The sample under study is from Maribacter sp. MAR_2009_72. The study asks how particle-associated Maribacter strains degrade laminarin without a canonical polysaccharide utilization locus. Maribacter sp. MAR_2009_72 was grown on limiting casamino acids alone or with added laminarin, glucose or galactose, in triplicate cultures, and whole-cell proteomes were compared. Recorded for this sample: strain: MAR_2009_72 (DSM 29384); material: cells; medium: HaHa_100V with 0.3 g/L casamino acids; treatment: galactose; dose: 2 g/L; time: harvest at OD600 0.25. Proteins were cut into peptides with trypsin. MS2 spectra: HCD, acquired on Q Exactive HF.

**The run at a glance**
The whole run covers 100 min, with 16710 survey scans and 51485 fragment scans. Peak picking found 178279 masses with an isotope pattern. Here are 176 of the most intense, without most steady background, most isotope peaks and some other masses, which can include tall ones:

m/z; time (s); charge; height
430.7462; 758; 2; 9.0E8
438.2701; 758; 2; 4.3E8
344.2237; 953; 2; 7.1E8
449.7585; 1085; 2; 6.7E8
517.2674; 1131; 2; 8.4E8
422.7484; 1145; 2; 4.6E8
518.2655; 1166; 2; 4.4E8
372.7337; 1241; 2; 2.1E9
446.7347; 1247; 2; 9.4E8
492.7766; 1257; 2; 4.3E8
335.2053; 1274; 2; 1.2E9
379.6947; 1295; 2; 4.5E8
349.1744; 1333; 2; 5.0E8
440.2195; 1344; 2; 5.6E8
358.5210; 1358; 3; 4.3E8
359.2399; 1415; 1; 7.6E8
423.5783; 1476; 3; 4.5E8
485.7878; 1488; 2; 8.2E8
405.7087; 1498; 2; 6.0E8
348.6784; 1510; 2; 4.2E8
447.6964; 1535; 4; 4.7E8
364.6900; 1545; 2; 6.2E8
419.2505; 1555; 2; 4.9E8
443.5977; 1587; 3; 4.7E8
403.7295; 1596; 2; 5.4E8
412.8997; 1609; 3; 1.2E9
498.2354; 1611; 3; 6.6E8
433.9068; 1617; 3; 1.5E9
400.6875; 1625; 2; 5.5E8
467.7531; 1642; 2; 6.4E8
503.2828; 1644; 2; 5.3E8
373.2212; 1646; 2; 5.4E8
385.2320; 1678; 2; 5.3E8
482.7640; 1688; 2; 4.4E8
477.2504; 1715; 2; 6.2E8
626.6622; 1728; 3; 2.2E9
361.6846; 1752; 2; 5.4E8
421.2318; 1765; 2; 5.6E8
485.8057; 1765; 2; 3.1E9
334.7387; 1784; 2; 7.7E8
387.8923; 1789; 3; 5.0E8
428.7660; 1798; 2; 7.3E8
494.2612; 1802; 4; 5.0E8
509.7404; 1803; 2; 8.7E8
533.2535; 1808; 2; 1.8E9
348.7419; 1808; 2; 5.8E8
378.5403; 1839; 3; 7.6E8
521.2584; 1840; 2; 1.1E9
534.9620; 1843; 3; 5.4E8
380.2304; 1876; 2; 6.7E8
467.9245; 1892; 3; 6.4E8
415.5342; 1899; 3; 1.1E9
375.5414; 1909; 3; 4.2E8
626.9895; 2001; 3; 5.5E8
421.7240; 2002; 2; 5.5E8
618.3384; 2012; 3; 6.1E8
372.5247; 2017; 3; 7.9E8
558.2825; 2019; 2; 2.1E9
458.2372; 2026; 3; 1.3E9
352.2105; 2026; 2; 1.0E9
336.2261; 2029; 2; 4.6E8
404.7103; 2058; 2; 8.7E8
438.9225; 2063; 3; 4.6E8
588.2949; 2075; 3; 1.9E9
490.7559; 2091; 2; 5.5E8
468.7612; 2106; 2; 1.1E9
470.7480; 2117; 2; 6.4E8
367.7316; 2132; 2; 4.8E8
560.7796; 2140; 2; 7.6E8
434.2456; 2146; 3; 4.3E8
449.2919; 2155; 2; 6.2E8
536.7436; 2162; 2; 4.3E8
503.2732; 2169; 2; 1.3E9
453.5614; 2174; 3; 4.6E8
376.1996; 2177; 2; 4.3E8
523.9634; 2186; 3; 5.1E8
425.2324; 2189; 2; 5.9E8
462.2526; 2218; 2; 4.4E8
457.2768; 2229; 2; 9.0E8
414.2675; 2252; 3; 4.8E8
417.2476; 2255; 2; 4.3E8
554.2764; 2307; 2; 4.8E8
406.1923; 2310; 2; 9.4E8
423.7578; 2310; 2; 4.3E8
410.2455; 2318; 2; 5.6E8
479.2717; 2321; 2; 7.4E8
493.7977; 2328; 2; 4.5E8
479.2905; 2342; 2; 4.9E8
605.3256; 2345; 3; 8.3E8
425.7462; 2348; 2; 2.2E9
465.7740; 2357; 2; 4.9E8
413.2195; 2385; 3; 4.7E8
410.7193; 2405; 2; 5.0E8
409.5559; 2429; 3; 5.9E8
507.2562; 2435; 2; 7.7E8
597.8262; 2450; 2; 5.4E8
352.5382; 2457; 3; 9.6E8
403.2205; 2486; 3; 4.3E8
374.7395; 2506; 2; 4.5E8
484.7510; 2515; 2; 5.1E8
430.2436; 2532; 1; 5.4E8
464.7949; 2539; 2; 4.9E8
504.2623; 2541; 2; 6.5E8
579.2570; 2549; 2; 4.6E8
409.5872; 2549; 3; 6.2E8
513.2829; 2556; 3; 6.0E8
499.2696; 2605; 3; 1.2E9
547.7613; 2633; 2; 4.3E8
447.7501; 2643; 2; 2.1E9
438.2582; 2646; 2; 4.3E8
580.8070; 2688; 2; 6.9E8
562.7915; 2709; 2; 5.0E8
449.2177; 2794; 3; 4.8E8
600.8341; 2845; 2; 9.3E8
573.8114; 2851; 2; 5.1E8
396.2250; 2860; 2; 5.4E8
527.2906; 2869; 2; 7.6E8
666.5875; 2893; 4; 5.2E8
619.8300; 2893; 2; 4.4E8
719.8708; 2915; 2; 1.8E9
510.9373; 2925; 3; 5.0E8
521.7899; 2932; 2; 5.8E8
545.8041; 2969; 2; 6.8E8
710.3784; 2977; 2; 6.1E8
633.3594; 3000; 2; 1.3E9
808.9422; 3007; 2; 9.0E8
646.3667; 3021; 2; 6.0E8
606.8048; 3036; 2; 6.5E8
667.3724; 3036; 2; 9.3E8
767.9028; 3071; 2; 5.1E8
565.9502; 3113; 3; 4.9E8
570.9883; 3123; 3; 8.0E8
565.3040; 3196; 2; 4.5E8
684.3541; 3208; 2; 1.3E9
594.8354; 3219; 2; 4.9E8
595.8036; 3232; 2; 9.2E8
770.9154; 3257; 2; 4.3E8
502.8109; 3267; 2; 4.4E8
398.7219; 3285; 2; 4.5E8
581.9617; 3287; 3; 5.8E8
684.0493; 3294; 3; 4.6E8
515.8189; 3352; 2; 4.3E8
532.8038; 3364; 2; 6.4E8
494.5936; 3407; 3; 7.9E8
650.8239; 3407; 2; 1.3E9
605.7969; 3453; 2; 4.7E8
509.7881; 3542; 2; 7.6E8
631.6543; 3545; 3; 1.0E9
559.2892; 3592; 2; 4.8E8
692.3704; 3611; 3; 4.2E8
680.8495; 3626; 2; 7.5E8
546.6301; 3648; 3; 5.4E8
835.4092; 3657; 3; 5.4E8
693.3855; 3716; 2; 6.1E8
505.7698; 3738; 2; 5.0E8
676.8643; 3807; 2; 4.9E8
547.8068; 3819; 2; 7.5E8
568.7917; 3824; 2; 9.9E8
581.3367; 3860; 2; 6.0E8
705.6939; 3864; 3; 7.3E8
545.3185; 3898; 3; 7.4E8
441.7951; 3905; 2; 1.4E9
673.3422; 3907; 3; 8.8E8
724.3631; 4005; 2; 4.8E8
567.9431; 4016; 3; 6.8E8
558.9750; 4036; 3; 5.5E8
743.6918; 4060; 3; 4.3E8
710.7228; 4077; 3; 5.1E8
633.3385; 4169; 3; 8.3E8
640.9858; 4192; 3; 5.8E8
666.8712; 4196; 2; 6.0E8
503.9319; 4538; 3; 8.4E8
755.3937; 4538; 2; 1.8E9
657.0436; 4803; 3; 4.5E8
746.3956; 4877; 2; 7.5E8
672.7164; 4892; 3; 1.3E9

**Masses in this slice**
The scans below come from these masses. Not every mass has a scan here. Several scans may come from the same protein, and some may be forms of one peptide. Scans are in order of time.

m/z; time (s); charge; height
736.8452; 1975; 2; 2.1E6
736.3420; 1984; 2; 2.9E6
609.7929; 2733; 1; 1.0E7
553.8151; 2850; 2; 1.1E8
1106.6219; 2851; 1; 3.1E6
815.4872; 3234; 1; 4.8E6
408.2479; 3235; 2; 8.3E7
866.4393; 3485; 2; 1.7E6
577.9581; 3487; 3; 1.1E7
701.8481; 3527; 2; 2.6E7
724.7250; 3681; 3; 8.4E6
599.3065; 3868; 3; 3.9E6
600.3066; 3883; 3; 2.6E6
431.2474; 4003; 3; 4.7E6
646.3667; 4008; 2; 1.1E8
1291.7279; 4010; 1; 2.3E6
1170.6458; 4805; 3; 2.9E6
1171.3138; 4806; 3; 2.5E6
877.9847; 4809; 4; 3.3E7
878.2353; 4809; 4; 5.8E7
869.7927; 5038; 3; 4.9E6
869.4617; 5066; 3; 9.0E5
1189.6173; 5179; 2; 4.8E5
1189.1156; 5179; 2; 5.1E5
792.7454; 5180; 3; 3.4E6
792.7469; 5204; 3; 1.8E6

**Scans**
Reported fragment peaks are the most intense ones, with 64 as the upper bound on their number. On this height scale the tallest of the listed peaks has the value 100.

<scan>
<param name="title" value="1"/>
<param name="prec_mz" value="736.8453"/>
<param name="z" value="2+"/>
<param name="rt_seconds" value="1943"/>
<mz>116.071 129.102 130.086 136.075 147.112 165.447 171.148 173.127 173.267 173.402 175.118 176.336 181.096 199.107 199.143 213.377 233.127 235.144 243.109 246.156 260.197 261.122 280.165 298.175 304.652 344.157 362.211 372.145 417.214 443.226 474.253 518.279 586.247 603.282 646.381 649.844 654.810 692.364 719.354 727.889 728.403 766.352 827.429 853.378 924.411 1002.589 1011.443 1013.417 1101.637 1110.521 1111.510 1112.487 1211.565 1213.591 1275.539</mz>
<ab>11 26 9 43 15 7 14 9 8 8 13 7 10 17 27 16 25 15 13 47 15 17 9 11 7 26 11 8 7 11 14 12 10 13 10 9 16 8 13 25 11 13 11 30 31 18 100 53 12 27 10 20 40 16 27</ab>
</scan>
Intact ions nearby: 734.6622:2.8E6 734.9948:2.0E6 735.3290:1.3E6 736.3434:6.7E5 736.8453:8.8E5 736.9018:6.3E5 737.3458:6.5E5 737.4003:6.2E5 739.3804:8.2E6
Peak assignments: y1+ +R = 175.118; y3+ +QN = 417.214; y5+ +EG = 603.282; y6+ +Y = 766.352; y7+ +S = 853.378; y8+ +A = 924.411; y9+ +S = 1011.443; y10+ +V = 1110.521; y11+ +T = 1211.565; y12++ +P = 654.810; b2+ +YP = 261.122; y5-NH3+ = 586.247; b2-H2O+ = 243.109; b3-H2O+ = 344.157; b4-H2O+ = 443.226; a2+ = 233.127; internal PT-H2O = 181.096; internal PT = 199.107; internal PTV-H2O = 280.165; internal PTV = 298.175; Imm-Y = 136.075
Putative peptide: YPTVSASYEGQNR isolated at M+1
Confidence: very high, 99%
Other possibilities: nothing close
From: Multidrug efflux pump subunit AcrB (SAMN05192545_0079, A0ABY0TYD7, Maribacter dokdonensis)

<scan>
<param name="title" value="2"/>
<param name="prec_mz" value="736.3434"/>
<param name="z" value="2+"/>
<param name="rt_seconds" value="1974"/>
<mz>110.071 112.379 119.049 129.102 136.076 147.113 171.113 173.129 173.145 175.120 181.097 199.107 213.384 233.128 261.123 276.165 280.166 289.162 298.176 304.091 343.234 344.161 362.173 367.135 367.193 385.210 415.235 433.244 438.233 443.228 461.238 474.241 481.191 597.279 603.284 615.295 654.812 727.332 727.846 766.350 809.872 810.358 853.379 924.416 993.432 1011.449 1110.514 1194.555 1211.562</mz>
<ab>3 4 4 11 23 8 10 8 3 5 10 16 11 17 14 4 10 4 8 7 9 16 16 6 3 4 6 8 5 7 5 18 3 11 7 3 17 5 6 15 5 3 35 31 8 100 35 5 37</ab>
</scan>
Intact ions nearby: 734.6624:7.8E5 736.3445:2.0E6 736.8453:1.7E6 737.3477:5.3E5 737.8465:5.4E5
Peak assignments: y1+ +R = 175.120; y2+ +N = 289.162; y4+ +GQ = 474.241; y5+ +E = 603.284; y6+ +Y = 766.350; y7+ +S = 853.379; y8+ +A = 924.416; y9+ +S = 1011.449; y10+ +V = 1110.514; y11+ +T = 1211.562; y12++ +P = 654.812; b2+ +YP = 261.123; b3+ +T = 362.173; b4+ +V = 461.238; y9-H2O+ = 993.432; y11-H2O++ = 597.279; b3-H2O+ = 344.161; b4-H2O+ = 443.228; a2+ = 233.128; a4+ = 433.244; p-H2O++ = 727.332; internal PT-CO = 171.113; internal PT-H2O = 181.097; internal PT = 199.107; internal PTV-H2O = 280.166; internal PTV = 298.176; internal PTVS = 385.210; Imm-Y = 136.076
Putative peptide: YPTVSASYEGQNR
Confidence: very high, 99%
Other possibilities: nothing close
From: Multidrug efflux pump subunit AcrB (SAMN05192545_0079, A0ABY0TYD7, Maribacter dokdonensis)

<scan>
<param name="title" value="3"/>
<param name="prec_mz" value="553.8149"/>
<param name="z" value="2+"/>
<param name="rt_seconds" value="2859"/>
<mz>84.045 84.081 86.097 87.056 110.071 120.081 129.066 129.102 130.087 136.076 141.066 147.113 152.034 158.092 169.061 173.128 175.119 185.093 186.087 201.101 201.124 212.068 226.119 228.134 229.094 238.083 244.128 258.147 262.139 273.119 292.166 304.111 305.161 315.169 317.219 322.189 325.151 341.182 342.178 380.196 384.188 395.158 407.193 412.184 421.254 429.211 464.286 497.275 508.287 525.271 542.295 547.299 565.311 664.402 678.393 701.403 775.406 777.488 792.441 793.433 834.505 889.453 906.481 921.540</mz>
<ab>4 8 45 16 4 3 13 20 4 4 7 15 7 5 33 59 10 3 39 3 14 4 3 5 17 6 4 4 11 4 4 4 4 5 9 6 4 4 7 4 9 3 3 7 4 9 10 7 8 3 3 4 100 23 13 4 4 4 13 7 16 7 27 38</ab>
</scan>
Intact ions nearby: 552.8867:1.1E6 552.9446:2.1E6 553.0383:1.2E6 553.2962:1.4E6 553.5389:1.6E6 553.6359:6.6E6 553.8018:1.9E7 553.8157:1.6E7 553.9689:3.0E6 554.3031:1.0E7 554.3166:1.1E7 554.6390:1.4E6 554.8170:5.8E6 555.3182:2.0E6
Peak assignments: y1+ +K = 147.113; y3+ +GI = 317.219; y4+ +F = 464.286; y6+ +VT = 664.402; y7+ +L = 777.488; y8+ +G = 834.505; y9+ +S = 921.540; b2+ +GQ = 186.087; b3+ +S = 273.119; b6+ +GLV = 542.295; y1-H2O+ = 129.102; y1-NH3+ = 130.087; b2-NH3+ = 169.061; b6-NH3+ = 525.271; a2+ = 158.092; internal SGL = 258.147; Imm-Q-NH3 = 84.045; Imm-K-NH3 = 84.081; Imm-L/I = 86.097; Imm-F = 120.081
Putative peptide: GQSGLVTFGIK
Confidence: very high, 99%
Other possibilities: nothing close
From: O-acetylhomoserine sulfhydrylase (SAMN05192540_0407, A0A1H4JKG6, Maribacter dokdonensis)

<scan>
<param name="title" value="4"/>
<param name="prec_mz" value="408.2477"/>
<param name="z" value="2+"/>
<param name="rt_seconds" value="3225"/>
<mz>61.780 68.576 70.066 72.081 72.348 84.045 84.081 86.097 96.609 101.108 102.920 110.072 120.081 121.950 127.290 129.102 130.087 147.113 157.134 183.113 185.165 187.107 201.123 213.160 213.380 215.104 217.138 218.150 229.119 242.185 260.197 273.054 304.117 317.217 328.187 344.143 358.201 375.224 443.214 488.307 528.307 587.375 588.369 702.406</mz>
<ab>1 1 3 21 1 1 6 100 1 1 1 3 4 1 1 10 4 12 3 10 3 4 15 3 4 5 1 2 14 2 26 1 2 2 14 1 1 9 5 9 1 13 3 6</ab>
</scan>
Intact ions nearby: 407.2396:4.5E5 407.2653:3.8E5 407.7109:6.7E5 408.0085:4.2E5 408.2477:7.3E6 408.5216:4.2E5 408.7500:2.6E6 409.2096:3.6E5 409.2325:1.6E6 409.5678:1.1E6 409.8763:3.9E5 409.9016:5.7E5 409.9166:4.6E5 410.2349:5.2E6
Peak assignments: y1+ +K = 147.113; y2+ +L = 260.197; y3+ +D = 375.224; y4+ +L = 488.307; y5+ +V = 587.375; y6+ +D = 702.406; b2+ +LD = 229.119; b3+ +V = 328.187; y1-H2O+ = 129.102; y1-NH3+ = 130.087; y2-H2O+ = 242.185; y3-NH3+ = 358.201; a2+ = 201.123; internal VL-CO = 185.165; internal DV-CO = 187.107; internal VL = 213.160; internal DV = 215.104; internal DVLD = 443.214; Imm-V = 72.081; Imm-K-NH3 = 84.081; Imm-L/I = 86.097; Imm-K = 101.108
Putative peptide: LDVLDLK
Confidence: very high, 99%
Other possibilities: nothing close
From: O-acetylhomoserine sulfhydrylase (SAMN05192540_0407, A0A1H4JKG6, Maribacter dokdonensis)

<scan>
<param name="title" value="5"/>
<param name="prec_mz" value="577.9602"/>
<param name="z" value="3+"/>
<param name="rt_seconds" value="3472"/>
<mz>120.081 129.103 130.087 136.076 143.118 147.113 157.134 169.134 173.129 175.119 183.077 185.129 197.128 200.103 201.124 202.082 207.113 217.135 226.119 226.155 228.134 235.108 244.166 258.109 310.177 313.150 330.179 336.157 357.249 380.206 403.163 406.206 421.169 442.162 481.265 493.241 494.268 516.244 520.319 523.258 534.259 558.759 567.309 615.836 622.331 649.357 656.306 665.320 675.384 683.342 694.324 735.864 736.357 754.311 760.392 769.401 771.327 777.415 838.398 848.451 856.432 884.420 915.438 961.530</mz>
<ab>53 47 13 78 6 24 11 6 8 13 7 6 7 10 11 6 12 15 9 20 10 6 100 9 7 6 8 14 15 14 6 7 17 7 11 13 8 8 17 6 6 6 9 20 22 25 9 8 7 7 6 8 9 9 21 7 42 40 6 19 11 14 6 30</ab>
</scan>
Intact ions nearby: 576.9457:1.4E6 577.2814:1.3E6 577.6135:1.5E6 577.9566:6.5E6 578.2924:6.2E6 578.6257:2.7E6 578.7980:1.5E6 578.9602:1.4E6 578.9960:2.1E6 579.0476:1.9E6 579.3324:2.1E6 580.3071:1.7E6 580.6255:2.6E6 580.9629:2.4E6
Peak assignments: y1+ +K = 147.113; y2+ +P = 244.166; y3+ +L = 357.249; y4+ +Y = 520.319; y5+ +E = 649.357; y6+ +Q = 777.415; y7+ +A = 848.451; y8+ +L = 961.530; b2+ +SN = 202.082; b3+ +K = 330.179; b4+ +Y = 493.241; b5+ +Y = 656.306; b6+ +D = 771.327; b7+ +L = 884.420; y1-H2O+ = 129.103; y1-NH3+ = 130.087; y2-H2O+ = 226.155; y6-NH3+ = 760.392; y6-H2O++ = 380.206; b3-NH3+ = 313.150; b6-NH3+ = 754.311; internal LA-CO = 157.134; internal LA = 185.129; internal AQ = 200.103; internal QE = 258.109; internal QEY-H2O = 403.163; internal NKY = 406.206; internal QEY = 421.169; internal YYD = 442.162; internal QEYL = 534.259; Imm-Y = 136.076
Putative peptide: SNKYYDLAQEYLPK
Confidence: very high, 99%
Other possibilities: nothing close
From: O-acetylhomoserine sulfhydrylase (SAMN05192540_0407, A0A1H4JKG6, Maribacter dokdonensis)

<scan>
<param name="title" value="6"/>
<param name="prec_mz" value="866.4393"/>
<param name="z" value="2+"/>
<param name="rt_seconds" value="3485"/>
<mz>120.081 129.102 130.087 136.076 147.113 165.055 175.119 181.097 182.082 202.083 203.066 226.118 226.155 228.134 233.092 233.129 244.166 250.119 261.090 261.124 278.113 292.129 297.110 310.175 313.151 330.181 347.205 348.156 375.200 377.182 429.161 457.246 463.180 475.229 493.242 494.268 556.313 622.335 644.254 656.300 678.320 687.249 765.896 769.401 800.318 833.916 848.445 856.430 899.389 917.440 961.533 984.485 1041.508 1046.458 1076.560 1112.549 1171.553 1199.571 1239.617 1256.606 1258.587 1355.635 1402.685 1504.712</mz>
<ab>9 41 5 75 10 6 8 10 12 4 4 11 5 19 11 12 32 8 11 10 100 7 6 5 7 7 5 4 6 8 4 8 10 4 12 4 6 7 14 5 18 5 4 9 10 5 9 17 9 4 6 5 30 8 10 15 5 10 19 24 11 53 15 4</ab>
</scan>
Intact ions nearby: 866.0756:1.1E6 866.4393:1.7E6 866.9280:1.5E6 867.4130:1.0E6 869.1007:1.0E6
Same neutral mass as scan 5, in a different charge state and at about the same time. Recurring here: scan 5's b2+, b3+, b4+, b5+, y1+, y2+, y7+ and y8+.
Peak assignments: y1+ +K = 147.113; y2+ +P = 244.166; y7+ = 848.445; y8+ +L = 961.533; y9+ +D = 1076.560; y10+ +Y = 1239.617; y11+ +Y = 1402.685; y12++ +K = 765.896; b2+ +SN = 202.083; b3+ +K = 330.181; b4+ +Y = 493.242; b5+ +Y = 656.300; y1-H2O+ = 129.102; y1-NH3+ = 130.087; y2-H2O+ = 226.155; b3-NH3+ = 313.151; b4-H2O+ = 475.229; Imm-Y = 136.076
Putative peptide: SNKYYDLAQEYLPK
Confidence: high, 90%
Other possibilities: nothing close
From: O-acetylhomoserine sulfhydrylase (SAMN05192540_0407, A0A1H4JKG6, Maribacter dokdonensis)
Probable co-eluting peptide: YNVPSEDEELVFYK, charge 2, m/z 866.41; its peaks: b2+ = 278.113; y2+ = 310.175; b3+ = 377.182; y3+ = 457.246; y4+ = 556.313; y9+ = 1171.553; y10+ = 1258.587; y11+ = 1355.635

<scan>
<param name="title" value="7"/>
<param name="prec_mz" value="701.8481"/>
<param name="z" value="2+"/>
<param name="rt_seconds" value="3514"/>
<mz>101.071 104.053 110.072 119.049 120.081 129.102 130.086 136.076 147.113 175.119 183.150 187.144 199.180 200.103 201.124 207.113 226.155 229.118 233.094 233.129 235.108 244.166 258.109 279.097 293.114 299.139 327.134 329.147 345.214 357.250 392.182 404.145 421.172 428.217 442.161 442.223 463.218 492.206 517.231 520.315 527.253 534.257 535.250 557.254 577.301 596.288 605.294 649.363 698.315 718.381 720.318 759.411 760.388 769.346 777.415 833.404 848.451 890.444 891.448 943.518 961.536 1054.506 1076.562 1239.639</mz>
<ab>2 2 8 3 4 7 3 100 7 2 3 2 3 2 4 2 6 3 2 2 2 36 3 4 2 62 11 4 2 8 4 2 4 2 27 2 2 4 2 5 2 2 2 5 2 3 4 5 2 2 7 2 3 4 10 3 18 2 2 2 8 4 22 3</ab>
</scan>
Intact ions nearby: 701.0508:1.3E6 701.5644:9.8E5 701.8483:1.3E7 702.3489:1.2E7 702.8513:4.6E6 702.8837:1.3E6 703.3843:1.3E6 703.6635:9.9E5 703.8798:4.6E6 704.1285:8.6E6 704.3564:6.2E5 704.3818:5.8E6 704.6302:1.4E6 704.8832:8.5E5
Relative to scan 5, this peptide measures about 329.18 Da lighter. Recurring here: scan 5's y1+, y2+, y3+, y4+, y6+, y7+ and y8+. Shifted by that mass: scan 5's b5+ to 327.134 (b2+ here), b6+ to 442.161 (b3+ here).
Peak assignments: y1+ +K = 147.113; y2+ +P = 244.166; y3+ +L = 357.250; y4+ +Y = 520.315; y6+ +QE = 777.415; y7+ +A = 848.451; y8+ +L = 961.536; y9+ +D = 1076.562; b2+ +YY = 327.134; b3+ +D = 442.161; y1-H2O+ = 129.102; y1-NH3+ = 130.086; y2-H2O+ = 226.155; y6-H2O+ = 759.411; y6-NH3+ = 760.388; y8-H2O+ = 943.518; a2+ = 299.139; internal AQ = 200.103; internal DL-CO = 201.124; internal DL = 229.118; internal QE = 258.109; internal YD = 279.097; internal EY = 293.114; internal AQE = 329.147; internal YDL = 392.182; internal QEY = 421.172; internal DLAQ = 428.217; internal YDLA = 463.218; internal AQEY = 492.206; internal QEYL = 534.257; Imm-Q = 101.071; Imm-Y = 136.076
Putative peptide: YYDLAQEYLPK
Confidence: very high, 99%
Other possibilities: nothing close
From: O-acetylhomoserine sulfhydrylase (SAMN05192540_0407, A0A1H4JKG6, Maribacter dokdonensis)

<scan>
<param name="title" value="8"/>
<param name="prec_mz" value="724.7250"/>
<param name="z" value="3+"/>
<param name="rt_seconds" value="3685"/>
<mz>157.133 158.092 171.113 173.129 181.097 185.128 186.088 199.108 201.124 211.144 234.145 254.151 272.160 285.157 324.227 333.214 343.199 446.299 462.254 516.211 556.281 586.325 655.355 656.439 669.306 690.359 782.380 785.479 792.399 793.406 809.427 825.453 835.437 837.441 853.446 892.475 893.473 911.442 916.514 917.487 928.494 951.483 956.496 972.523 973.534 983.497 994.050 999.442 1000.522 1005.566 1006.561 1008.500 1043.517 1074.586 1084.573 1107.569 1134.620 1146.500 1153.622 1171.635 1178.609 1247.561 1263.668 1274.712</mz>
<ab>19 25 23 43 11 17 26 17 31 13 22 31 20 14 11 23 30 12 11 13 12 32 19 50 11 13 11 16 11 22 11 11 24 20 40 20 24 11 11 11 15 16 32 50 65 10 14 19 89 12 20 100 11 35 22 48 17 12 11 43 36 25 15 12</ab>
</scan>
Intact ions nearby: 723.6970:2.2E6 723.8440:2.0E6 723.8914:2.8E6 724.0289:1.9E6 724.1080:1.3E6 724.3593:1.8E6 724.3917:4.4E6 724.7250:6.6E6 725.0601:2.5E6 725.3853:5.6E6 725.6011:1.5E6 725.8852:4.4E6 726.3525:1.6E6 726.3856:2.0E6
Peak assignments: y2+ +SK = 234.145; y3+ +V = 333.214; y4+ +I = 446.299; y6+ +PL = 656.439; y7+ +E = 785.479; y8+ +M = 916.514; y9+ +G = 973.534; y10+ +T = 1074.586; y11+ +P = 1171.635; y11++ = 586.325; b2+ +NA = 186.088; b3+ +V = 285.157; b5+ +DR = 556.281; b6+ +V = 655.355; b8+ +PT = 853.446; b9+ +F = 1000.522; y11-H2O+ = 1153.622; b8-H2O+ = 835.437; b9-NH3+ = 983.497; a2+ = 158.092; a9+ = 972.523; internal AV = 171.113; internal PT-H2O = 181.097; internal PT = 199.108; internal PL = 211.144; internal PLI = 324.227; internal PTGME = 516.211
Putative peptide: NAVDRVPTFPTGMEPLIVSK isolated at M+1
Confidence: very high, 99%
Other possibilities: nothing close
From: Multidrug efflux pump subunit AcrB (SAMN05192545_0079, A0ABY0TYD7, Maribacter dokdonensis)

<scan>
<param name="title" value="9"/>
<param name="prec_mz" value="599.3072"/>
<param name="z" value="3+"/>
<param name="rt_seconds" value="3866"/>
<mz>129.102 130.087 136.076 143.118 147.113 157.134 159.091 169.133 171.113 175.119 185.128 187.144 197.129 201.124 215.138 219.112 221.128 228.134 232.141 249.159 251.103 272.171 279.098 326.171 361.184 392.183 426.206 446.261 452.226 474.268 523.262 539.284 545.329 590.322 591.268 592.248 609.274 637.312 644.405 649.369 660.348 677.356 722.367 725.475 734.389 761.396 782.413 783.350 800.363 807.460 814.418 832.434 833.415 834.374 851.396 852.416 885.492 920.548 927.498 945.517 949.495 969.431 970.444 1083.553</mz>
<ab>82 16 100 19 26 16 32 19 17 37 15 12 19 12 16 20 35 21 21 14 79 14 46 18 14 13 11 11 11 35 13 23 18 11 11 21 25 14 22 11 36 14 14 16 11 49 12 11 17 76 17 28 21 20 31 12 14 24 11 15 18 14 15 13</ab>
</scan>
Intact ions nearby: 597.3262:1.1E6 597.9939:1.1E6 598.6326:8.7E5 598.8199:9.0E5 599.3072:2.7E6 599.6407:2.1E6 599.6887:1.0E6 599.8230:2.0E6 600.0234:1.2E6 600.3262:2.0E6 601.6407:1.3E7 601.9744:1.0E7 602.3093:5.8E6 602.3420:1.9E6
Peak assignments: y1+ +R = 175.119; y2+ +G = 232.141; y3+ +E = 361.184; y4+ +L = 474.268; y5+ +W = 660.348; y6+ +T = 761.396; y7+ +A = 832.434; y8+ +L = 945.517; b6+ = 609.274; b8+ +LE = 851.396; b8++ = 426.206; y7-H2O+ = 814.418; y8-H2O+ = 927.498; b6-H2O+ = 591.268; b6-NH3+ = 592.248; b8-NH3+ = 834.374; Imm-W = 159.091
Putative peptide: QHSANALELATWLEGR
Confidence: very high, 99%
Other possibilities: nothing close
From: O-acetylhomoserine sulfhydrylase (SAMN05192540_0407, A0A1H4JKG6, Maribacter dokdonensis)

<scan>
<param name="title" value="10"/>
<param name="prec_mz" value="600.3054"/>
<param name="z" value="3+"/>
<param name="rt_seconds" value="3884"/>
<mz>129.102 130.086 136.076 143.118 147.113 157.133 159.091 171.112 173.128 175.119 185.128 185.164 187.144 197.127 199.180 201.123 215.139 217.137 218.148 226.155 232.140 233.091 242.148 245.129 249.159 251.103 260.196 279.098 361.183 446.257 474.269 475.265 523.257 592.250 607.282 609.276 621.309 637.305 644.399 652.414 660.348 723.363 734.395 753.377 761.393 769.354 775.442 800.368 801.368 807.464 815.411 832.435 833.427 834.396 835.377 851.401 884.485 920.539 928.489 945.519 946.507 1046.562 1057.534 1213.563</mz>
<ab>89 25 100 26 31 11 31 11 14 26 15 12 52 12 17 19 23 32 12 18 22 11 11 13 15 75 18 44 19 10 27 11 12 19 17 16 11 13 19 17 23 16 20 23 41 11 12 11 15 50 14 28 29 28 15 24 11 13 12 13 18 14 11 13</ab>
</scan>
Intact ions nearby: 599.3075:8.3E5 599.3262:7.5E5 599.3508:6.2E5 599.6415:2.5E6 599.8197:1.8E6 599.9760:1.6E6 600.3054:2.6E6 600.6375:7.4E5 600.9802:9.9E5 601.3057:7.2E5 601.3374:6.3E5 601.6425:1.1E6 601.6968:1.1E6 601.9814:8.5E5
Peak assignments: y1+ +R = 175.119; y2+ +G = 232.140; y3+ +E = 361.183; y4+ +L = 474.269; y5+ +W = 660.348; y6+ +T = 761.393; y7+ +A = 832.435; y8+ +L = 945.519; b6+ = 609.276; b8+ +LE = 851.401; y7-NH3+ = 815.411; y8-NH3+ = 928.489; y9-NH3+ = 1057.534; b6-NH3+ = 592.250; Imm-W = 159.091
Putative peptide: QHSANALELATWLEGR isolated at M+3
Confidence: high, 85%
Other possibilities: none of these (very low, 15%)
From: O-acetylhomoserine sulfhydrylase (SAMN05192540_0407, A0A1H4JKG6, Maribacter dokdonensis)

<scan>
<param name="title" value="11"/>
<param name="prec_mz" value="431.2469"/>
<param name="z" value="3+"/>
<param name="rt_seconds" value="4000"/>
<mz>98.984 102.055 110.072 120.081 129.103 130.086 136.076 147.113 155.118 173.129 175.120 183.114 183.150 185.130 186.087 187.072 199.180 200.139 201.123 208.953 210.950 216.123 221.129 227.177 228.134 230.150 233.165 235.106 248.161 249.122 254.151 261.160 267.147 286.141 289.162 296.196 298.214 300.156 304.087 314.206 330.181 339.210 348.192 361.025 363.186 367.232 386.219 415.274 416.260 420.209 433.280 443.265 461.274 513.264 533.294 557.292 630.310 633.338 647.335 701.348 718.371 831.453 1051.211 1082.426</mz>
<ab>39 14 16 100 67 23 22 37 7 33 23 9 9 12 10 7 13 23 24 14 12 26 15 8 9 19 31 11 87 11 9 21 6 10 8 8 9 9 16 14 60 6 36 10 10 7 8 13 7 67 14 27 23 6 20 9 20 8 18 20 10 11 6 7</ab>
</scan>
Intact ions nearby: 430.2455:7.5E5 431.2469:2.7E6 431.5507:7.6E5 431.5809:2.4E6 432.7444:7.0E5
Peak assignments: y1+ +K = 147.113; y2+ +T = 248.161; y3+ +D = 363.186; y4+ +G = 420.209; y5+ +I = 533.294; y5++ = 267.147; y6+ +N = 647.335; y7+ +A = 718.371; y8+ +L = 831.453; b2+ +IF = 261.160; b3+ +S = 348.192; b4+ +L = 461.274; y1-H2O+ = 129.103; y1-NH3+ = 130.086; y2-H2O+ = 230.150; y6-NH3+ = 630.310; y7-NH3+ = 701.348; b3-H2O+ = 330.181; b4-H2O+ = 443.265; a2+ = 233.165; a4+ = 433.280; internal SL-CO = 173.129; internal SL-H2O = 183.114; internal LA = 185.130; internal AN = 186.087; internal LL-CO = 199.180; internal NI-CO = 200.139; internal SL = 201.123; internal LL = 227.177; internal NI = 228.134; internal FS = 235.106; internal IGD = 286.141; internal SLL-H2O = 296.196; internal LLA = 298.214; internal SLL = 314.206; Imm-F = 120.081
Putative peptide: IFSLLANIGDTK
Confidence: very high, 99%
Other possibilities: nothing close
From: O-acetylhomoserine sulfhydrylase (SAMN05192540_0407, A0A1H4JKG6, Maribacter dokdonensis)

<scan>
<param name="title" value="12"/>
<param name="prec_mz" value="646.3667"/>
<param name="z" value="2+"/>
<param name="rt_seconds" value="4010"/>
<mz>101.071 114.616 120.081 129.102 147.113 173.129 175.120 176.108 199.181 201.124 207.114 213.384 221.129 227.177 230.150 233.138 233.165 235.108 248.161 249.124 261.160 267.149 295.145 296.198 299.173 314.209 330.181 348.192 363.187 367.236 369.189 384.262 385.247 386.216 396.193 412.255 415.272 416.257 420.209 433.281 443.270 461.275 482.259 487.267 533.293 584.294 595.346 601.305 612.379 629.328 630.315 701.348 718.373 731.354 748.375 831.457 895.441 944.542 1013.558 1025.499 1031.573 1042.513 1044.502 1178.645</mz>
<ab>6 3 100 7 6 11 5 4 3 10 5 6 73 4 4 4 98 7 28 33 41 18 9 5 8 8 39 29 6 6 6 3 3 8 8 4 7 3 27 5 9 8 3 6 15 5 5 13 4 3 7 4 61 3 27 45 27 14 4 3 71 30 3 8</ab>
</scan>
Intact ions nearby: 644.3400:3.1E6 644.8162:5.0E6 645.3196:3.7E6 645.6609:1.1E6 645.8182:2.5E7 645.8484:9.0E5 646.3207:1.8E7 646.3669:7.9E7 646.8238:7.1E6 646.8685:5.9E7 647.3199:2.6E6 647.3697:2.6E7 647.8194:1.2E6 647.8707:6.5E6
The same neutral mass as scan 11, in a different charge state and at about the same time. Shared peaks include that scan's b4+, y1+, y2+, y3+, y4+, y5+, y7+ and y8+.
Peak assignments: y1+ +K = 147.113; y2+ +T = 248.161; y3+ +D = 363.187; y4+ +G = 420.209; y5+ +I = 533.293; y7+ +AN = 718.373; y8+ +L = 831.457; y9+ +L = 944.542; y10+ +S = 1031.573; y11+ +F = 1178.645; b2+ +IF = 261.160; b3+ +S = 348.192; b4+ +L = 461.275; y1-H2O+ = 129.102; y2-H2O+ = 230.150; y6-H2O+ = 629.328; y6-NH3+ = 630.315; y7-NH3+ = 701.348; y10-H2O+ = 1013.558; b3-H2O+ = 330.181; b4-H2O+ = 443.270; a2+ = 233.165; a4+ = 433.281; internal SL-CO = 173.129; internal LL-CO = 199.181; internal SL = 201.124; internal FS-CO = 207.114; internal LL = 227.177; internal FS = 235.108; internal SLL-H2O = 296.198; internal LAN = 299.173; internal SLL = 314.209; internal SLLA = 385.247; internal LLAN = 412.255; Imm-F = 120.081
Putative peptide: IFSLLANIGDTK
Confidence: very high, 99%
Other possibilities: nothing close
From: O-acetylhomoserine sulfhydrylase (SAMN05192540_0407, A0A1H4JKG6, Maribacter dokdonensis)

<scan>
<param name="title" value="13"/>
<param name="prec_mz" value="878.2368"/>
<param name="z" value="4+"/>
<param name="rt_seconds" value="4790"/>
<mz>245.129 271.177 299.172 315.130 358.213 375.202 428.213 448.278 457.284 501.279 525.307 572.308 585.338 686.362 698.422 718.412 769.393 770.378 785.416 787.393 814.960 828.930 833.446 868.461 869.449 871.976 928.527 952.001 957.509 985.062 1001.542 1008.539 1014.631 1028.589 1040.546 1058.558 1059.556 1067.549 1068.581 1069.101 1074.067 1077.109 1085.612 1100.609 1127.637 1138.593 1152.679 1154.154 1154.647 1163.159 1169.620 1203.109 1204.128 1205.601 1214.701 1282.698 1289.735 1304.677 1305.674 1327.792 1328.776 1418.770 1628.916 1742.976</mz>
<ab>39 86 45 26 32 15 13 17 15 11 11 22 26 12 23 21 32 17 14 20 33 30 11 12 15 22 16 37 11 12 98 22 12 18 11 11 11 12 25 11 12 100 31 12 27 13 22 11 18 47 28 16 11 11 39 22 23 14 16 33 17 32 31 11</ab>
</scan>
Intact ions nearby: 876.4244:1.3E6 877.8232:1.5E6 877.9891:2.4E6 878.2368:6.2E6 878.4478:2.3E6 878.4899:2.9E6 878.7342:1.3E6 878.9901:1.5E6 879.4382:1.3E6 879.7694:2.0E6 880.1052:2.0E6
Peak assignments: y4+ = 448.278; y5+ +H = 585.338; y6+ +I = 698.422; y11+ = 1152.679; y12+ +H = 1289.735; y13+ +E = 1418.770; y15+ +PI = 1628.916; y15++ = 814.960; y16+ +N = 1742.976; y16++ = 871.976; y17++ +L = 928.527; y18++ +L = 985.062; y19++ +S = 1028.589; y20++ +P = 1077.109; y20+++ = 718.412; y21++ +T = 1127.637; y22++ +A = 1163.159; b4+ = 299.172; y22-H2O++ = 1154.154; y22-NH3++ = 1154.647; b11-H2O+ = 1067.549; a4+ = 271.177; internal PFI = 358.213; internal VPFI = 457.284; internal PSLLN = 525.307; internal PFIVD = 572.308
Putative peptide: AAGVPFIVDNTVATPSLLNPIEHGANLVIHSLTK isolated at M+1
Confidence: high, 90%
Other possibilities: nothing close
From: O-acetylhomoserine sulfhydrylase (SAMN05192540_0407, A0A1H4JKG6, Maribacter dokdonensis)

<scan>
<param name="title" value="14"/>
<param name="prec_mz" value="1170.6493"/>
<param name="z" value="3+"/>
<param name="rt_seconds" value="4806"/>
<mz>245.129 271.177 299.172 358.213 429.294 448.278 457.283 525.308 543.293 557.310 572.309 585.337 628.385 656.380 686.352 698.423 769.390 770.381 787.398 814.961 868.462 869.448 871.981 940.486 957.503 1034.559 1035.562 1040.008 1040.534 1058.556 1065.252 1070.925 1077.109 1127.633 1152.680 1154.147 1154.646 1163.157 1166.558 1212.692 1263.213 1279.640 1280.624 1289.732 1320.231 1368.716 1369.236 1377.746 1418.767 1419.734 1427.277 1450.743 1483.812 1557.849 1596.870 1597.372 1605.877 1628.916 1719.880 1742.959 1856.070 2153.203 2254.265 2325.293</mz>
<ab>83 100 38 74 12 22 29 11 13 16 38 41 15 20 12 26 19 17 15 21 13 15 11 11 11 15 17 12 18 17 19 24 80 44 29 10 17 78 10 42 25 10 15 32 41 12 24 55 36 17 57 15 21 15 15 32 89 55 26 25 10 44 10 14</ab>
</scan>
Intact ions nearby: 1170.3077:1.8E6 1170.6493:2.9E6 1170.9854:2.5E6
Peak assignments: y4+ = 448.278; y5+ +H = 585.337; y6+ +I = 698.423; y11+ = 1152.680; y12+ +H = 1289.732; y13+ +E = 1418.767; y15+ +PI = 1628.916; y15++ = 814.961; y16+ +N = 1742.959; y16++ = 871.981; y20+ = 2153.203; y20++ = 1077.109; y21+ +T = 2254.265; y21++ = 1127.633; y22+ +A = 2325.293; y22++ = 1163.157; y23++ +V = 1212.692; y24++ +T = 1263.213; y25++ +N = 1320.231; y26++ +D = 1377.746; y27++ +V = 1427.277; y28++ +I = 1483.812; y30++ +PF = 1605.877; b4+ = 299.172; b6+ +PF = 543.293; b7+ +I = 656.380; y22-H2O++ = 1154.147; y22-NH3++ = 1154.646; y26-NH3++ = 1369.236; y30-H2O++ = 1596.870; y30-NH3++ = 1597.372; a4+ = 271.177; a7+ = 628.385; internal PF = 245.129; internal PFI = 358.213; internal VPFI = 457.283; internal PSLLN = 525.308; internal PFIVD = 572.309; internal PFIVDN = 686.352
Putative peptide: AAGVPFIVDNTVATPSLLNPIEHGANLVIHSLTK isolated at M+1
Confidence: very high, 99%
Other possibilities: nothing close
From: O-acetylhomoserine sulfhydrylase (SAMN05192540_0407, A0A1H4JKG6, Maribacter dokdonensis)

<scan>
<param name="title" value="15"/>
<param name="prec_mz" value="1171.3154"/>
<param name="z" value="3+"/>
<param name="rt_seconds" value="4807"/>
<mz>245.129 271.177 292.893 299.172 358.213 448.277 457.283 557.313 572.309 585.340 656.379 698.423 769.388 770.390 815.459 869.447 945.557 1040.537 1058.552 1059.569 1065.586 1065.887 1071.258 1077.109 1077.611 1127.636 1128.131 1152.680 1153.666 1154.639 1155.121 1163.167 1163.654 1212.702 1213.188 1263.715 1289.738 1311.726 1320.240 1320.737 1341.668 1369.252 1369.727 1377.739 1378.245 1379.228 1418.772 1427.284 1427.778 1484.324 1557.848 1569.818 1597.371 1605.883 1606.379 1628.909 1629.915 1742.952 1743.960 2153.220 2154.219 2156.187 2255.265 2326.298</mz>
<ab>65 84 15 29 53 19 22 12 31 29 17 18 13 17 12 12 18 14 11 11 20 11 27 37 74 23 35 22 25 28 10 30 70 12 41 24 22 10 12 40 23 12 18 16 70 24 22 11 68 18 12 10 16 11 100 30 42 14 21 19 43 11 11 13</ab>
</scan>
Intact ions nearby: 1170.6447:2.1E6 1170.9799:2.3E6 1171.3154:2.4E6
Peak assignments: y4+ = 448.277; y5+ +H = 585.340; y6+ +I = 698.423; y11+ = 1152.680; y12+ +H = 1289.738; y13+ +E = 1418.772; y15+ +PI = 1628.909; y16+ +N[Deamidated] = 1743.960; y20+ = 2154.219; y20++ = 1077.611; y21+ +T = 2255.265; y21++ = 1128.131; y22+ +A = 2326.298; y22++ = 1163.654; y23++ +V = 1213.188; y24++ +T = 1263.715; y25++ +N = 1320.737; y26++ +D = 1378.245; y27++ +V = 1427.778; y28++ +I = 1484.324; y29++ +F = 1557.848; y30++ +P = 1606.379; b4+ = 299.172; b7+ +PFI = 656.379; y22-H2O++ = 1154.639; y22-NH3++ = 1155.121; y25-H2O++ = 1311.726; y26-H2O++ = 1369.252; y26-NH3++ = 1369.727; y30-H2O++ = 1597.371; a4+ = 271.177; internal PF = 245.129; internal PFI = 358.213; internal VPFI = 457.283; internal PFIVD = 572.309; y15+ isotope = 1629.915
Putative peptide: AAGVPFIVDNTVATPSLLN[Deamidated]PIEHGANLVIHSLTK isolated at M+2
Confidence: moderate, 75%
Other possibilities: AAGVPFIVDN[Deamidated]TVATPSLLNPIEHGANLVIHSLTK isolated at M+2 (very low, 5%); AAGVPFIVDNTVATPSLLNPIEHGAN[Deamidated]LVIHSLTK isolated at M+2 (very low, 5%)
From: O-acetylhomoserine sulfhydrylase (SAMN05192540_0407, A0A1H4JKG6, Maribacter dokdonensis)

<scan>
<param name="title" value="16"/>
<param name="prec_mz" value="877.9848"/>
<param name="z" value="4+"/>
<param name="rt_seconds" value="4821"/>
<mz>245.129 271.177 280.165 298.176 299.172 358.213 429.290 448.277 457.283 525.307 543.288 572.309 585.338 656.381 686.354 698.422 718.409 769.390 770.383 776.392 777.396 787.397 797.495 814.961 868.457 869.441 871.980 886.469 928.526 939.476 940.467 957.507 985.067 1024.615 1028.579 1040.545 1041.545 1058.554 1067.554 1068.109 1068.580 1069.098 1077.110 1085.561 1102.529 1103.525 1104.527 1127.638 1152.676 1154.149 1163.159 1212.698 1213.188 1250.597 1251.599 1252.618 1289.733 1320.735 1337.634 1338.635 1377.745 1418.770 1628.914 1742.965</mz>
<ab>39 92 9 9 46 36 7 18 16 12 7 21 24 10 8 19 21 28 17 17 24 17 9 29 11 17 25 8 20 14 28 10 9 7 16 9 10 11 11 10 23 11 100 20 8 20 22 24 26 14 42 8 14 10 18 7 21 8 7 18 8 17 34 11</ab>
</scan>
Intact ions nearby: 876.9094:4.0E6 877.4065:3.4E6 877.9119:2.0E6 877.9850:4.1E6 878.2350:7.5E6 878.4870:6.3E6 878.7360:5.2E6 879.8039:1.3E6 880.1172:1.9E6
Peak assignments: y4+ = 448.277; y5+ +H = 585.338; y6+ +I = 698.422; y7+ +V = 797.495; y9+ +NL = 1024.615; y11+ +GA = 1152.676; y12+ +H = 1289.733; y13+ +E = 1418.770; y15+ +PI = 1628.914; y15++ = 814.961; y16+ +N = 1742.965; y16++ = 871.980; y17++ +L = 928.526; y18++ +L = 985.067; y19++ +S = 1028.579; y20++ +P = 1077.110; y20+++ = 718.409; y21++ +T = 1127.638; y22++ +A = 1163.159; y23++ +V = 1212.698; y26++ +DNT = 1377.745; b4+ = 299.172; b6+ +PF = 543.288; b7+ +I = 656.381; b11+ = 1085.561; y20-H2O++ = 1068.109; y22-H2O++ = 1154.149; b11-H2O+ = 1067.554; a4+ = 271.177; internal PF = 245.129; internal PSL-H2O = 280.165; internal PSL = 298.176; internal PFI = 358.213; internal VPFI = 457.283; internal PSLLN = 525.307; internal PFIVD = 572.309; internal PFIVDN = 686.354
Putative peptide: AAGVPFIVDNTVATPSLLNPIEHGANLVIHSLTK
Confidence: very high, 99%
Other possibilities: nothing close
From: O-acetylhomoserine sulfhydrylase (SAMN05192540_0407, A0A1H4JKG6, Maribacter dokdonensis)

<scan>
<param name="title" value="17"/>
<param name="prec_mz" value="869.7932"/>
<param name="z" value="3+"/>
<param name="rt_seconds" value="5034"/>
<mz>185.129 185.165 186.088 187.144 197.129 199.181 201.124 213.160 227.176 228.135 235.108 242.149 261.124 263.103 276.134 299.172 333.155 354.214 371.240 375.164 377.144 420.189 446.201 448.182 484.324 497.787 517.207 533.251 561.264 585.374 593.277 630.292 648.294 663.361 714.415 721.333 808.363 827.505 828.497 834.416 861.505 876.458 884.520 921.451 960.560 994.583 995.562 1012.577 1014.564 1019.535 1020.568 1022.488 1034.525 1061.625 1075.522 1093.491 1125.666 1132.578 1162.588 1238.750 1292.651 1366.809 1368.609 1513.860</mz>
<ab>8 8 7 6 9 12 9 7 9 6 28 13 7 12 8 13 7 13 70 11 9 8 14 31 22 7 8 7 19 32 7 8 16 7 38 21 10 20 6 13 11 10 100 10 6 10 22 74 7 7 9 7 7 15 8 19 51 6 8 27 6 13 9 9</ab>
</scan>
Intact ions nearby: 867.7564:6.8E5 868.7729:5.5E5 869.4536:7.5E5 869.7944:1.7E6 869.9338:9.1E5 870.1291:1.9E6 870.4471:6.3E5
Peak assignments: y3+ +PVR = 371.240; y4+ +L = 484.324; y5+ +T = 585.374; y6+ +E = 714.415; y7+ +L = 827.505; y8+ +G = 884.520; y9+ +Q = 1012.577; y10+ +I = 1125.666; y11+ +I = 1238.750; y12+ +Q = 1366.809; y13+ +F = 1513.860; b2+ +DF = 263.103; b4+ +GG = 377.144; b5+ +A = 448.182; b6+ +L = 561.264; b7+ +S = 648.294; b11+ = 1093.491; b13+ +FQ = 1368.609; y3-NH3+ = 354.214; y9-H2O+ = 994.583; y9-NH3+ = 995.562; y9-H2O++ = 497.787; y18-H2O++ = 1014.564; b7-H2O+ = 630.292; a2+ = 235.108; a5+ = 420.189; internal AL = 185.129; internal NA = 186.088; internal PV = 197.129; internal II-CO = 199.181; internal LS = 201.124; internal II = 227.176; internal QI = 242.149; internal PY = 261.124; internal FQ = 276.134; internal IQG = 299.172; internal NAF = 333.155; internal PYN = 375.164; internal PYNA = 446.201; internal PYNAFQ = 721.333
Putative peptide: DFGGALSPYNAFQIIQGLETLPVR isolated at M+1
Confidence: very high, 99%
Other possibilities: nothing close
From: O-acetylhomoserine sulfhydrylase (SAMN05192540_0407, A0A1H4JKG6, Maribacter dokdonensis)

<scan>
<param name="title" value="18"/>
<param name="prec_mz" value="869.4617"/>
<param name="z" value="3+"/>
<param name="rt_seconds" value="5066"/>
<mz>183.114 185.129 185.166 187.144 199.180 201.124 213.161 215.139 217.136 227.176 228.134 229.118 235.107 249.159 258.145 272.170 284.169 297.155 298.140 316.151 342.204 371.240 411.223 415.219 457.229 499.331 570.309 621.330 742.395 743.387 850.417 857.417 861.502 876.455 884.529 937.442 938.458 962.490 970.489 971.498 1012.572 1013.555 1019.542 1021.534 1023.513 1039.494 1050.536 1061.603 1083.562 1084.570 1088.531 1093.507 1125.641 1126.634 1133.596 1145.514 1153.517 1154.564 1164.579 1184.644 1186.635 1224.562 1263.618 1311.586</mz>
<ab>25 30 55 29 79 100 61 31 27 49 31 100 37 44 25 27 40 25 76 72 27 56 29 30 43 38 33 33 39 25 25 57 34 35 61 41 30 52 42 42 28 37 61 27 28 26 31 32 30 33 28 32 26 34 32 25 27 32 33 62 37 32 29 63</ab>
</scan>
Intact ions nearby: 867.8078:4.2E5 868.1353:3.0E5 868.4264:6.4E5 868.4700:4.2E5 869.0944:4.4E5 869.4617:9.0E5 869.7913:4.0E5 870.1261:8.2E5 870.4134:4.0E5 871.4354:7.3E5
Peak assignments: y3+ +PVR = 371.240; y8+ = 884.529; y9+ +Q = 1012.572; y10+ +I = 1125.641; b11+ = 1093.507; a2+ = 235.107
Putative peptide: DFGGALSPYNAFQIIQGLETLPVR
Confidence: low, 60%
Other possibilities: none of these (low, 40%)
From: O-acetylhomoserine sulfhydrylase (SAMN05192540_0407, A0A1H4JKG6, Maribacter dokdonensis), if the peptide is right

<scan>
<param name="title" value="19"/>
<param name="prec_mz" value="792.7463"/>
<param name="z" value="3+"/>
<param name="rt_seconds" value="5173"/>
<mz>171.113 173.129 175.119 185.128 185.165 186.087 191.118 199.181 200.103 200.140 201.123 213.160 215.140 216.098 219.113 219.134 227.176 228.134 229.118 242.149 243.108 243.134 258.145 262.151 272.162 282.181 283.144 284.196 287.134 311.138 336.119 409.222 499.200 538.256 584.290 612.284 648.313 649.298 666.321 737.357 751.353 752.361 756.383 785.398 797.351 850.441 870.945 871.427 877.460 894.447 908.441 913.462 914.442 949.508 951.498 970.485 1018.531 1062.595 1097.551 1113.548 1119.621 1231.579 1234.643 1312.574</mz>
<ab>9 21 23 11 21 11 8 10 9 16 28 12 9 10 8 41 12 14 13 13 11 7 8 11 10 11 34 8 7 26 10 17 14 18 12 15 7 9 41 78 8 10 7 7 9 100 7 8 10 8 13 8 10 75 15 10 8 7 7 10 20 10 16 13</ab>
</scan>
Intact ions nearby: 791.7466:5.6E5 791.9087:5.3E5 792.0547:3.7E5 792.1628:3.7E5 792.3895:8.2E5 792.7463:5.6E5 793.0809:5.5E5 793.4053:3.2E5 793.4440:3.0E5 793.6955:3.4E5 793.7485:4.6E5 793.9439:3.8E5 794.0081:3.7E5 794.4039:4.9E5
Peak assignments: y2+ +SL = 219.134; b2+ +LS = 201.123; b16++ = 870.945; b18++ +QA = 970.485; y3-H2O+ = 272.162; b3-H2O+ = 282.181; a2+ = 173.129
Putative peptide: LSVGLEDIEDLKADLEQAFASL
Confidence: low, 60%
Other possibilities: none of these (low, 40%)
From: O-acetylhomoserine sulfhydrylase (SAMN05192540_0407, A0A1H4JKG6, Maribacter dokdonensis), if the peptide is right

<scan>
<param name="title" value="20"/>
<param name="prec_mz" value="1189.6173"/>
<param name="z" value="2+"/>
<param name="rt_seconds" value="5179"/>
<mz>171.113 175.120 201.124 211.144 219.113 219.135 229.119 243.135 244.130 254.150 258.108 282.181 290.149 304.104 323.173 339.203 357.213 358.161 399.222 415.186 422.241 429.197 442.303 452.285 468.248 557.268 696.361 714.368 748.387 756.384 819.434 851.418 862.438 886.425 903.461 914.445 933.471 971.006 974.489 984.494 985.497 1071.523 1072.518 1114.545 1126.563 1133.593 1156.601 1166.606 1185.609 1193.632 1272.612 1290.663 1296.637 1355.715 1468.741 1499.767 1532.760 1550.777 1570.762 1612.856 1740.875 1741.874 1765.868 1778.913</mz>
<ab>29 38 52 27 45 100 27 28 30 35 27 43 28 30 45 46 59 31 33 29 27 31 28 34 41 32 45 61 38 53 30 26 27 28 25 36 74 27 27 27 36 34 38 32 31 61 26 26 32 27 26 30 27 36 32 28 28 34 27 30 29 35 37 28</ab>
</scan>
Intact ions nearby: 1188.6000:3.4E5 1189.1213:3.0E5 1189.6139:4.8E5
Peak assignments: y2+ +SL = 219.135; b2+ +LS = 201.124; b4+ +VG = 357.213; b7+ +LED = 714.368; b10+ +IED = 1071.523; y14-NH3+ = 1532.760; b3-H2O+ = 282.181; b4-H2O+ = 339.203; b5-H2O+ = 452.285; b7-H2O+ = 696.361; b11-H2O+ = 1166.606; b16-NH3++ = 862.438; b21-NH3++ = 1114.545; internal SVG = 244.130; internal AFA = 290.149; internal LED = 358.161; internal VGLE = 399.222; internal GLED = 415.186; internal ADLE = 429.197; b10+ isotope = 1072.518
Putative peptide: LSVGLEDIEDLKADLEQAFASL isolated at M+2
Confidence: moderate, 75%
Other possibilities: LSVGLEDIEDLKADLEQ[Deamidated]AFASL isolated at M+1 (very low, 15%)
From: O-acetylhomoserine sulfhydrylase (SAMN05192540_0407, A0A1H4JKG6, Maribacter dokdonensis)

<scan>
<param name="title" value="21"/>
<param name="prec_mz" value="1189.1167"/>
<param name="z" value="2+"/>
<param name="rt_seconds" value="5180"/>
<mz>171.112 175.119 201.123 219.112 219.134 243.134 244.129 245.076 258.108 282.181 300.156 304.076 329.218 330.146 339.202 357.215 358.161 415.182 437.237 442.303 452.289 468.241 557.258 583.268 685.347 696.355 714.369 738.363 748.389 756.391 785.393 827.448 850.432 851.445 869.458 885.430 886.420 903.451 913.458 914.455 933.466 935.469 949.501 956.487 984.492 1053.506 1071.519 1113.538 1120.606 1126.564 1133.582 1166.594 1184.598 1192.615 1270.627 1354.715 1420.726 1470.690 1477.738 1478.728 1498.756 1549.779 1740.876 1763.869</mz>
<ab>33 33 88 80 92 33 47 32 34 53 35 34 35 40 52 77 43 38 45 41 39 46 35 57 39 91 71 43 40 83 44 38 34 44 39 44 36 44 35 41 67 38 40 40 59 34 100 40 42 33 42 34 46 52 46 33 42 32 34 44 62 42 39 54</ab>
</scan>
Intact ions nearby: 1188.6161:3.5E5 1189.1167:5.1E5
Peak assignments: y2+ +SL = 219.134; y4+ +FA = 437.237; y11+ = 1192.615; y13+ +DL = 1420.726; y14+ +E = 1549.779; b2+ +LS = 201.123; b4+ +VG = 357.215; b7+ +LED = 714.369; b8+ +I = 827.448; b9+ +E = 956.487; b10+ +D = 1071.519; b11+ +L = 1184.598; b14+ +KAD = 1498.756; b16+ +LE = 1740.876; b3-H2O+ = 282.181; b4-H2O+ = 339.202; b5-H2O+ = 452.289; b7-H2O+ = 696.355; b10-H2O+ = 1053.506; b11-H2O+ = 1166.594; a4+ = 329.218; internal SVG = 244.129; internal GLE = 300.156; internal LED = 358.161; internal GLED = 415.182
Putative peptide: LSVGLEDIEDLKADLEQAFASL isolated at M+1
Confidence: very high, 99%
Other possibilities: nothing close
From: O-acetylhomoserine sulfhydrylase (SAMN05192540_0407, A0A1H4JKG6, Maribacter dokdonensis)

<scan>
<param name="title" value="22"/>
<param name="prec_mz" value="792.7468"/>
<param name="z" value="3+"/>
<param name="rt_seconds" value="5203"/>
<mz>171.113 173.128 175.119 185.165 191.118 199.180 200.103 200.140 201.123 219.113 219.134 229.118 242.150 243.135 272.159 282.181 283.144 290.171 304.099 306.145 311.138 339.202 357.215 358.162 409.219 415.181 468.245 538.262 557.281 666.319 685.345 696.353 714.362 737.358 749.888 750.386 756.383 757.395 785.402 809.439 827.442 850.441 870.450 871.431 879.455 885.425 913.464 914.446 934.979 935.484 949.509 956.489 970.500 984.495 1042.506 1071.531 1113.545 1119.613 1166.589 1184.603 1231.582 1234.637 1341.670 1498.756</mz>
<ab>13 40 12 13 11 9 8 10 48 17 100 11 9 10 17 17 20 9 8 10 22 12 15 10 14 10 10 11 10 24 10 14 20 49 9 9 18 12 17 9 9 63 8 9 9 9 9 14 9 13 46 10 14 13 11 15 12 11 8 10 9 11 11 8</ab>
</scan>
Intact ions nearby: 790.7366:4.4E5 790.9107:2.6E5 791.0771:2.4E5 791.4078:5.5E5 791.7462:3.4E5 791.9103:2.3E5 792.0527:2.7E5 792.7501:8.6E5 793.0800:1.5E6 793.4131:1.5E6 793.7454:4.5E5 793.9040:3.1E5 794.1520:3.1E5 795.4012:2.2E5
Peak assignments: y2+ +SL = 219.134; y3+ +A = 290.171; b2+ +LS = 201.123; b4+ +VG = 357.215; b7+ +LED = 714.362; b8+ +I = 827.442; b9+ +E = 956.489; b10+ +D = 1071.531; b11+ +L = 1184.603; b14+ +KAD = 1498.756; b14++ = 749.888; b17++ +LEQ = 934.979; b18++ +A = 970.500; y3-H2O+ = 272.159; b3-H2O+ = 282.181; b4-H2O+ = 339.202; b7-H2O+ = 696.353; b8-H2O+ = 809.439; b11-H2O+ = 1166.589; a2+ = 173.128; internal FAS = 306.145; internal LED = 358.162; internal GLED = 415.181; b14++ isotope = 750.386; b17++ isotope = 935.484
Putative peptide: LSVGLEDIEDLKADLEQAFASL
Confidence: very high, 99%
Other possibilities: nothing close
From: O-acetylhomoserine sulfhydrylase (SAMN05192540_0407, A0A1H4JKG6, Maribacter dokdonensis)

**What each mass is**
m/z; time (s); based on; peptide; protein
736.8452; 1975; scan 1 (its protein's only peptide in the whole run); YPTVSASYEGQNR isolated at M+1; Multidrug efflux pump subunit AcrB (A0ABY0TYD7) (rests on one peptide)
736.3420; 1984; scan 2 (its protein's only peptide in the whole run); YPTVSASYEGQNR; Multidrug efflux pump subunit AcrB (A0ABY0TYD7) (rests on one peptide)
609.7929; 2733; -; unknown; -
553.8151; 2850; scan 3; GQSGLVTFGIK; O-acetylhomoserine sulfhydrylase (A0A1H4JKG6)
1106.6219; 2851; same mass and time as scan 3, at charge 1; GQSGLVTFGIK; O-acetylhomoserine sulfhydrylase (A0A1H4JKG6)
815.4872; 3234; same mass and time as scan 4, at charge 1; LDVLDLK; O-acetylhomoserine sulfhydrylase (A0A1H4JKG6)
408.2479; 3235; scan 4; LDVLDLK; O-acetylhomoserine sulfhydrylase (A0A1H4JKG6)
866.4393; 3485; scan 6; SNKYYDLAQEYLPK; O-acetylhomoserine sulfhydrylase (A0A1H4JKG6)
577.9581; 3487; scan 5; SNKYYDLAQEYLPK; O-acetylhomoserine sulfhydrylase (A0A1H4JKG6)
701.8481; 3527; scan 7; YYDLAQEYLPK; O-acetylhomoserine sulfhydrylase (A0A1H4JKG6)
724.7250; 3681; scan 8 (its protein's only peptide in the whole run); NAVDRVPTFPTGMEPLIVSK isolated at M+1; Multidrug efflux pump subunit AcrB (A0ABY0TYD7) (rests on one peptide)
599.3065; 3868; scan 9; QHSANALELATWLEGR; O-acetylhomoserine sulfhydrylase (A0A1H4JKG6)
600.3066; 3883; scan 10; QHSANALELATWLEGR isolated at M+3; O-acetylhomoserine sulfhydrylase (A0A1H4JKG6)
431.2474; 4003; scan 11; IFSLLANIGDTK; O-acetylhomoserine sulfhydrylase (A0A1H4JKG6)
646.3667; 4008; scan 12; IFSLLANIGDTK; O-acetylhomoserine sulfhydrylase (A0A1H4JKG6)
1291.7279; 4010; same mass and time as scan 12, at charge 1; IFSLLANIGDTK; O-acetylhomoserine sulfhydrylase (A0A1H4JKG6)
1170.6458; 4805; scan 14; AAGVPFIVDNTVATPSLLNPIEHGANLVIHSLTK isolated at M+1; O-acetylhomoserine sulfhydrylase (A0A1H4JKG6)
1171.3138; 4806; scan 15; AAGVPFIVDNTVATPSLLN[Deamidated]PIEHGANLVIHSLTK isolated at M+2 (uncertain); O-acetylhomoserine sulfhydrylase (A0A1H4JKG6)
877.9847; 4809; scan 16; AAGVPFIVDNTVATPSLLNPIEHGANLVIHSLTK; O-acetylhomoserine sulfhydrylase (A0A1H4JKG6)
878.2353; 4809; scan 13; AAGVPFIVDNTVATPSLLNPIEHGANLVIHSLTK isolated at M+1; O-acetylhomoserine sulfhydrylase (A0A1H4JKG6)
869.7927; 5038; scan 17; DFGGALSPYNAFQIIQGLETLPVR isolated at M+1; O-acetylhomoserine sulfhydrylase (A0A1H4JKG6)
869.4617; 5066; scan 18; DFGGALSPYNAFQIIQGLETLPVR (uncertain); O-acetylhomoserine sulfhydrylase (A0A1H4JKG6), if the peptide is right
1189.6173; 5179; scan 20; LSVGLEDIEDLKADLEQAFASL isolated at M+2 (uncertain); O-acetylhomoserine sulfhydrylase (A0A1H4JKG6)
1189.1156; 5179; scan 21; LSVGLEDIEDLKADLEQAFASL isolated at M+1; O-acetylhomoserine sulfhydrylase (A0A1H4JKG6)
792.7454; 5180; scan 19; LSVGLEDIEDLKADLEQAFASL (uncertain); O-acetylhomoserine sulfhydrylase (A0A1H4JKG6), if the peptide is right
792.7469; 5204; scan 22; LSVGLEDIEDLKADLEQAFASL; O-acetylhomoserine sulfhydrylase (A0A1H4JKG6)

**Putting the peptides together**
- Scans 1, 2 and 8: 2 peptides of Multidrug efflux pump subunit AcrB (SAMN05192545_0079, A0ABY0TYD7, Maribacter dokdonensis). These scans cover residues 111-130 and 855-867 of its 1086 residues.
- Scans 3, 4, 5, 6, 7, 9, 10, 11, 12, 13, 14, 15, 16, 17, 20, 21 and 22: 9 peptides of O-acetylhomoserine sulfhydrylase (SAMN05192540_0407, A0A1H4JKG6, Maribacter dokdonensis). These scans cover residues 160-166, 174-207, 268-291, 294-309, 322-346, 361-372 and 403-424 of its 424 residues. Scans 18 and 19 may belong here too.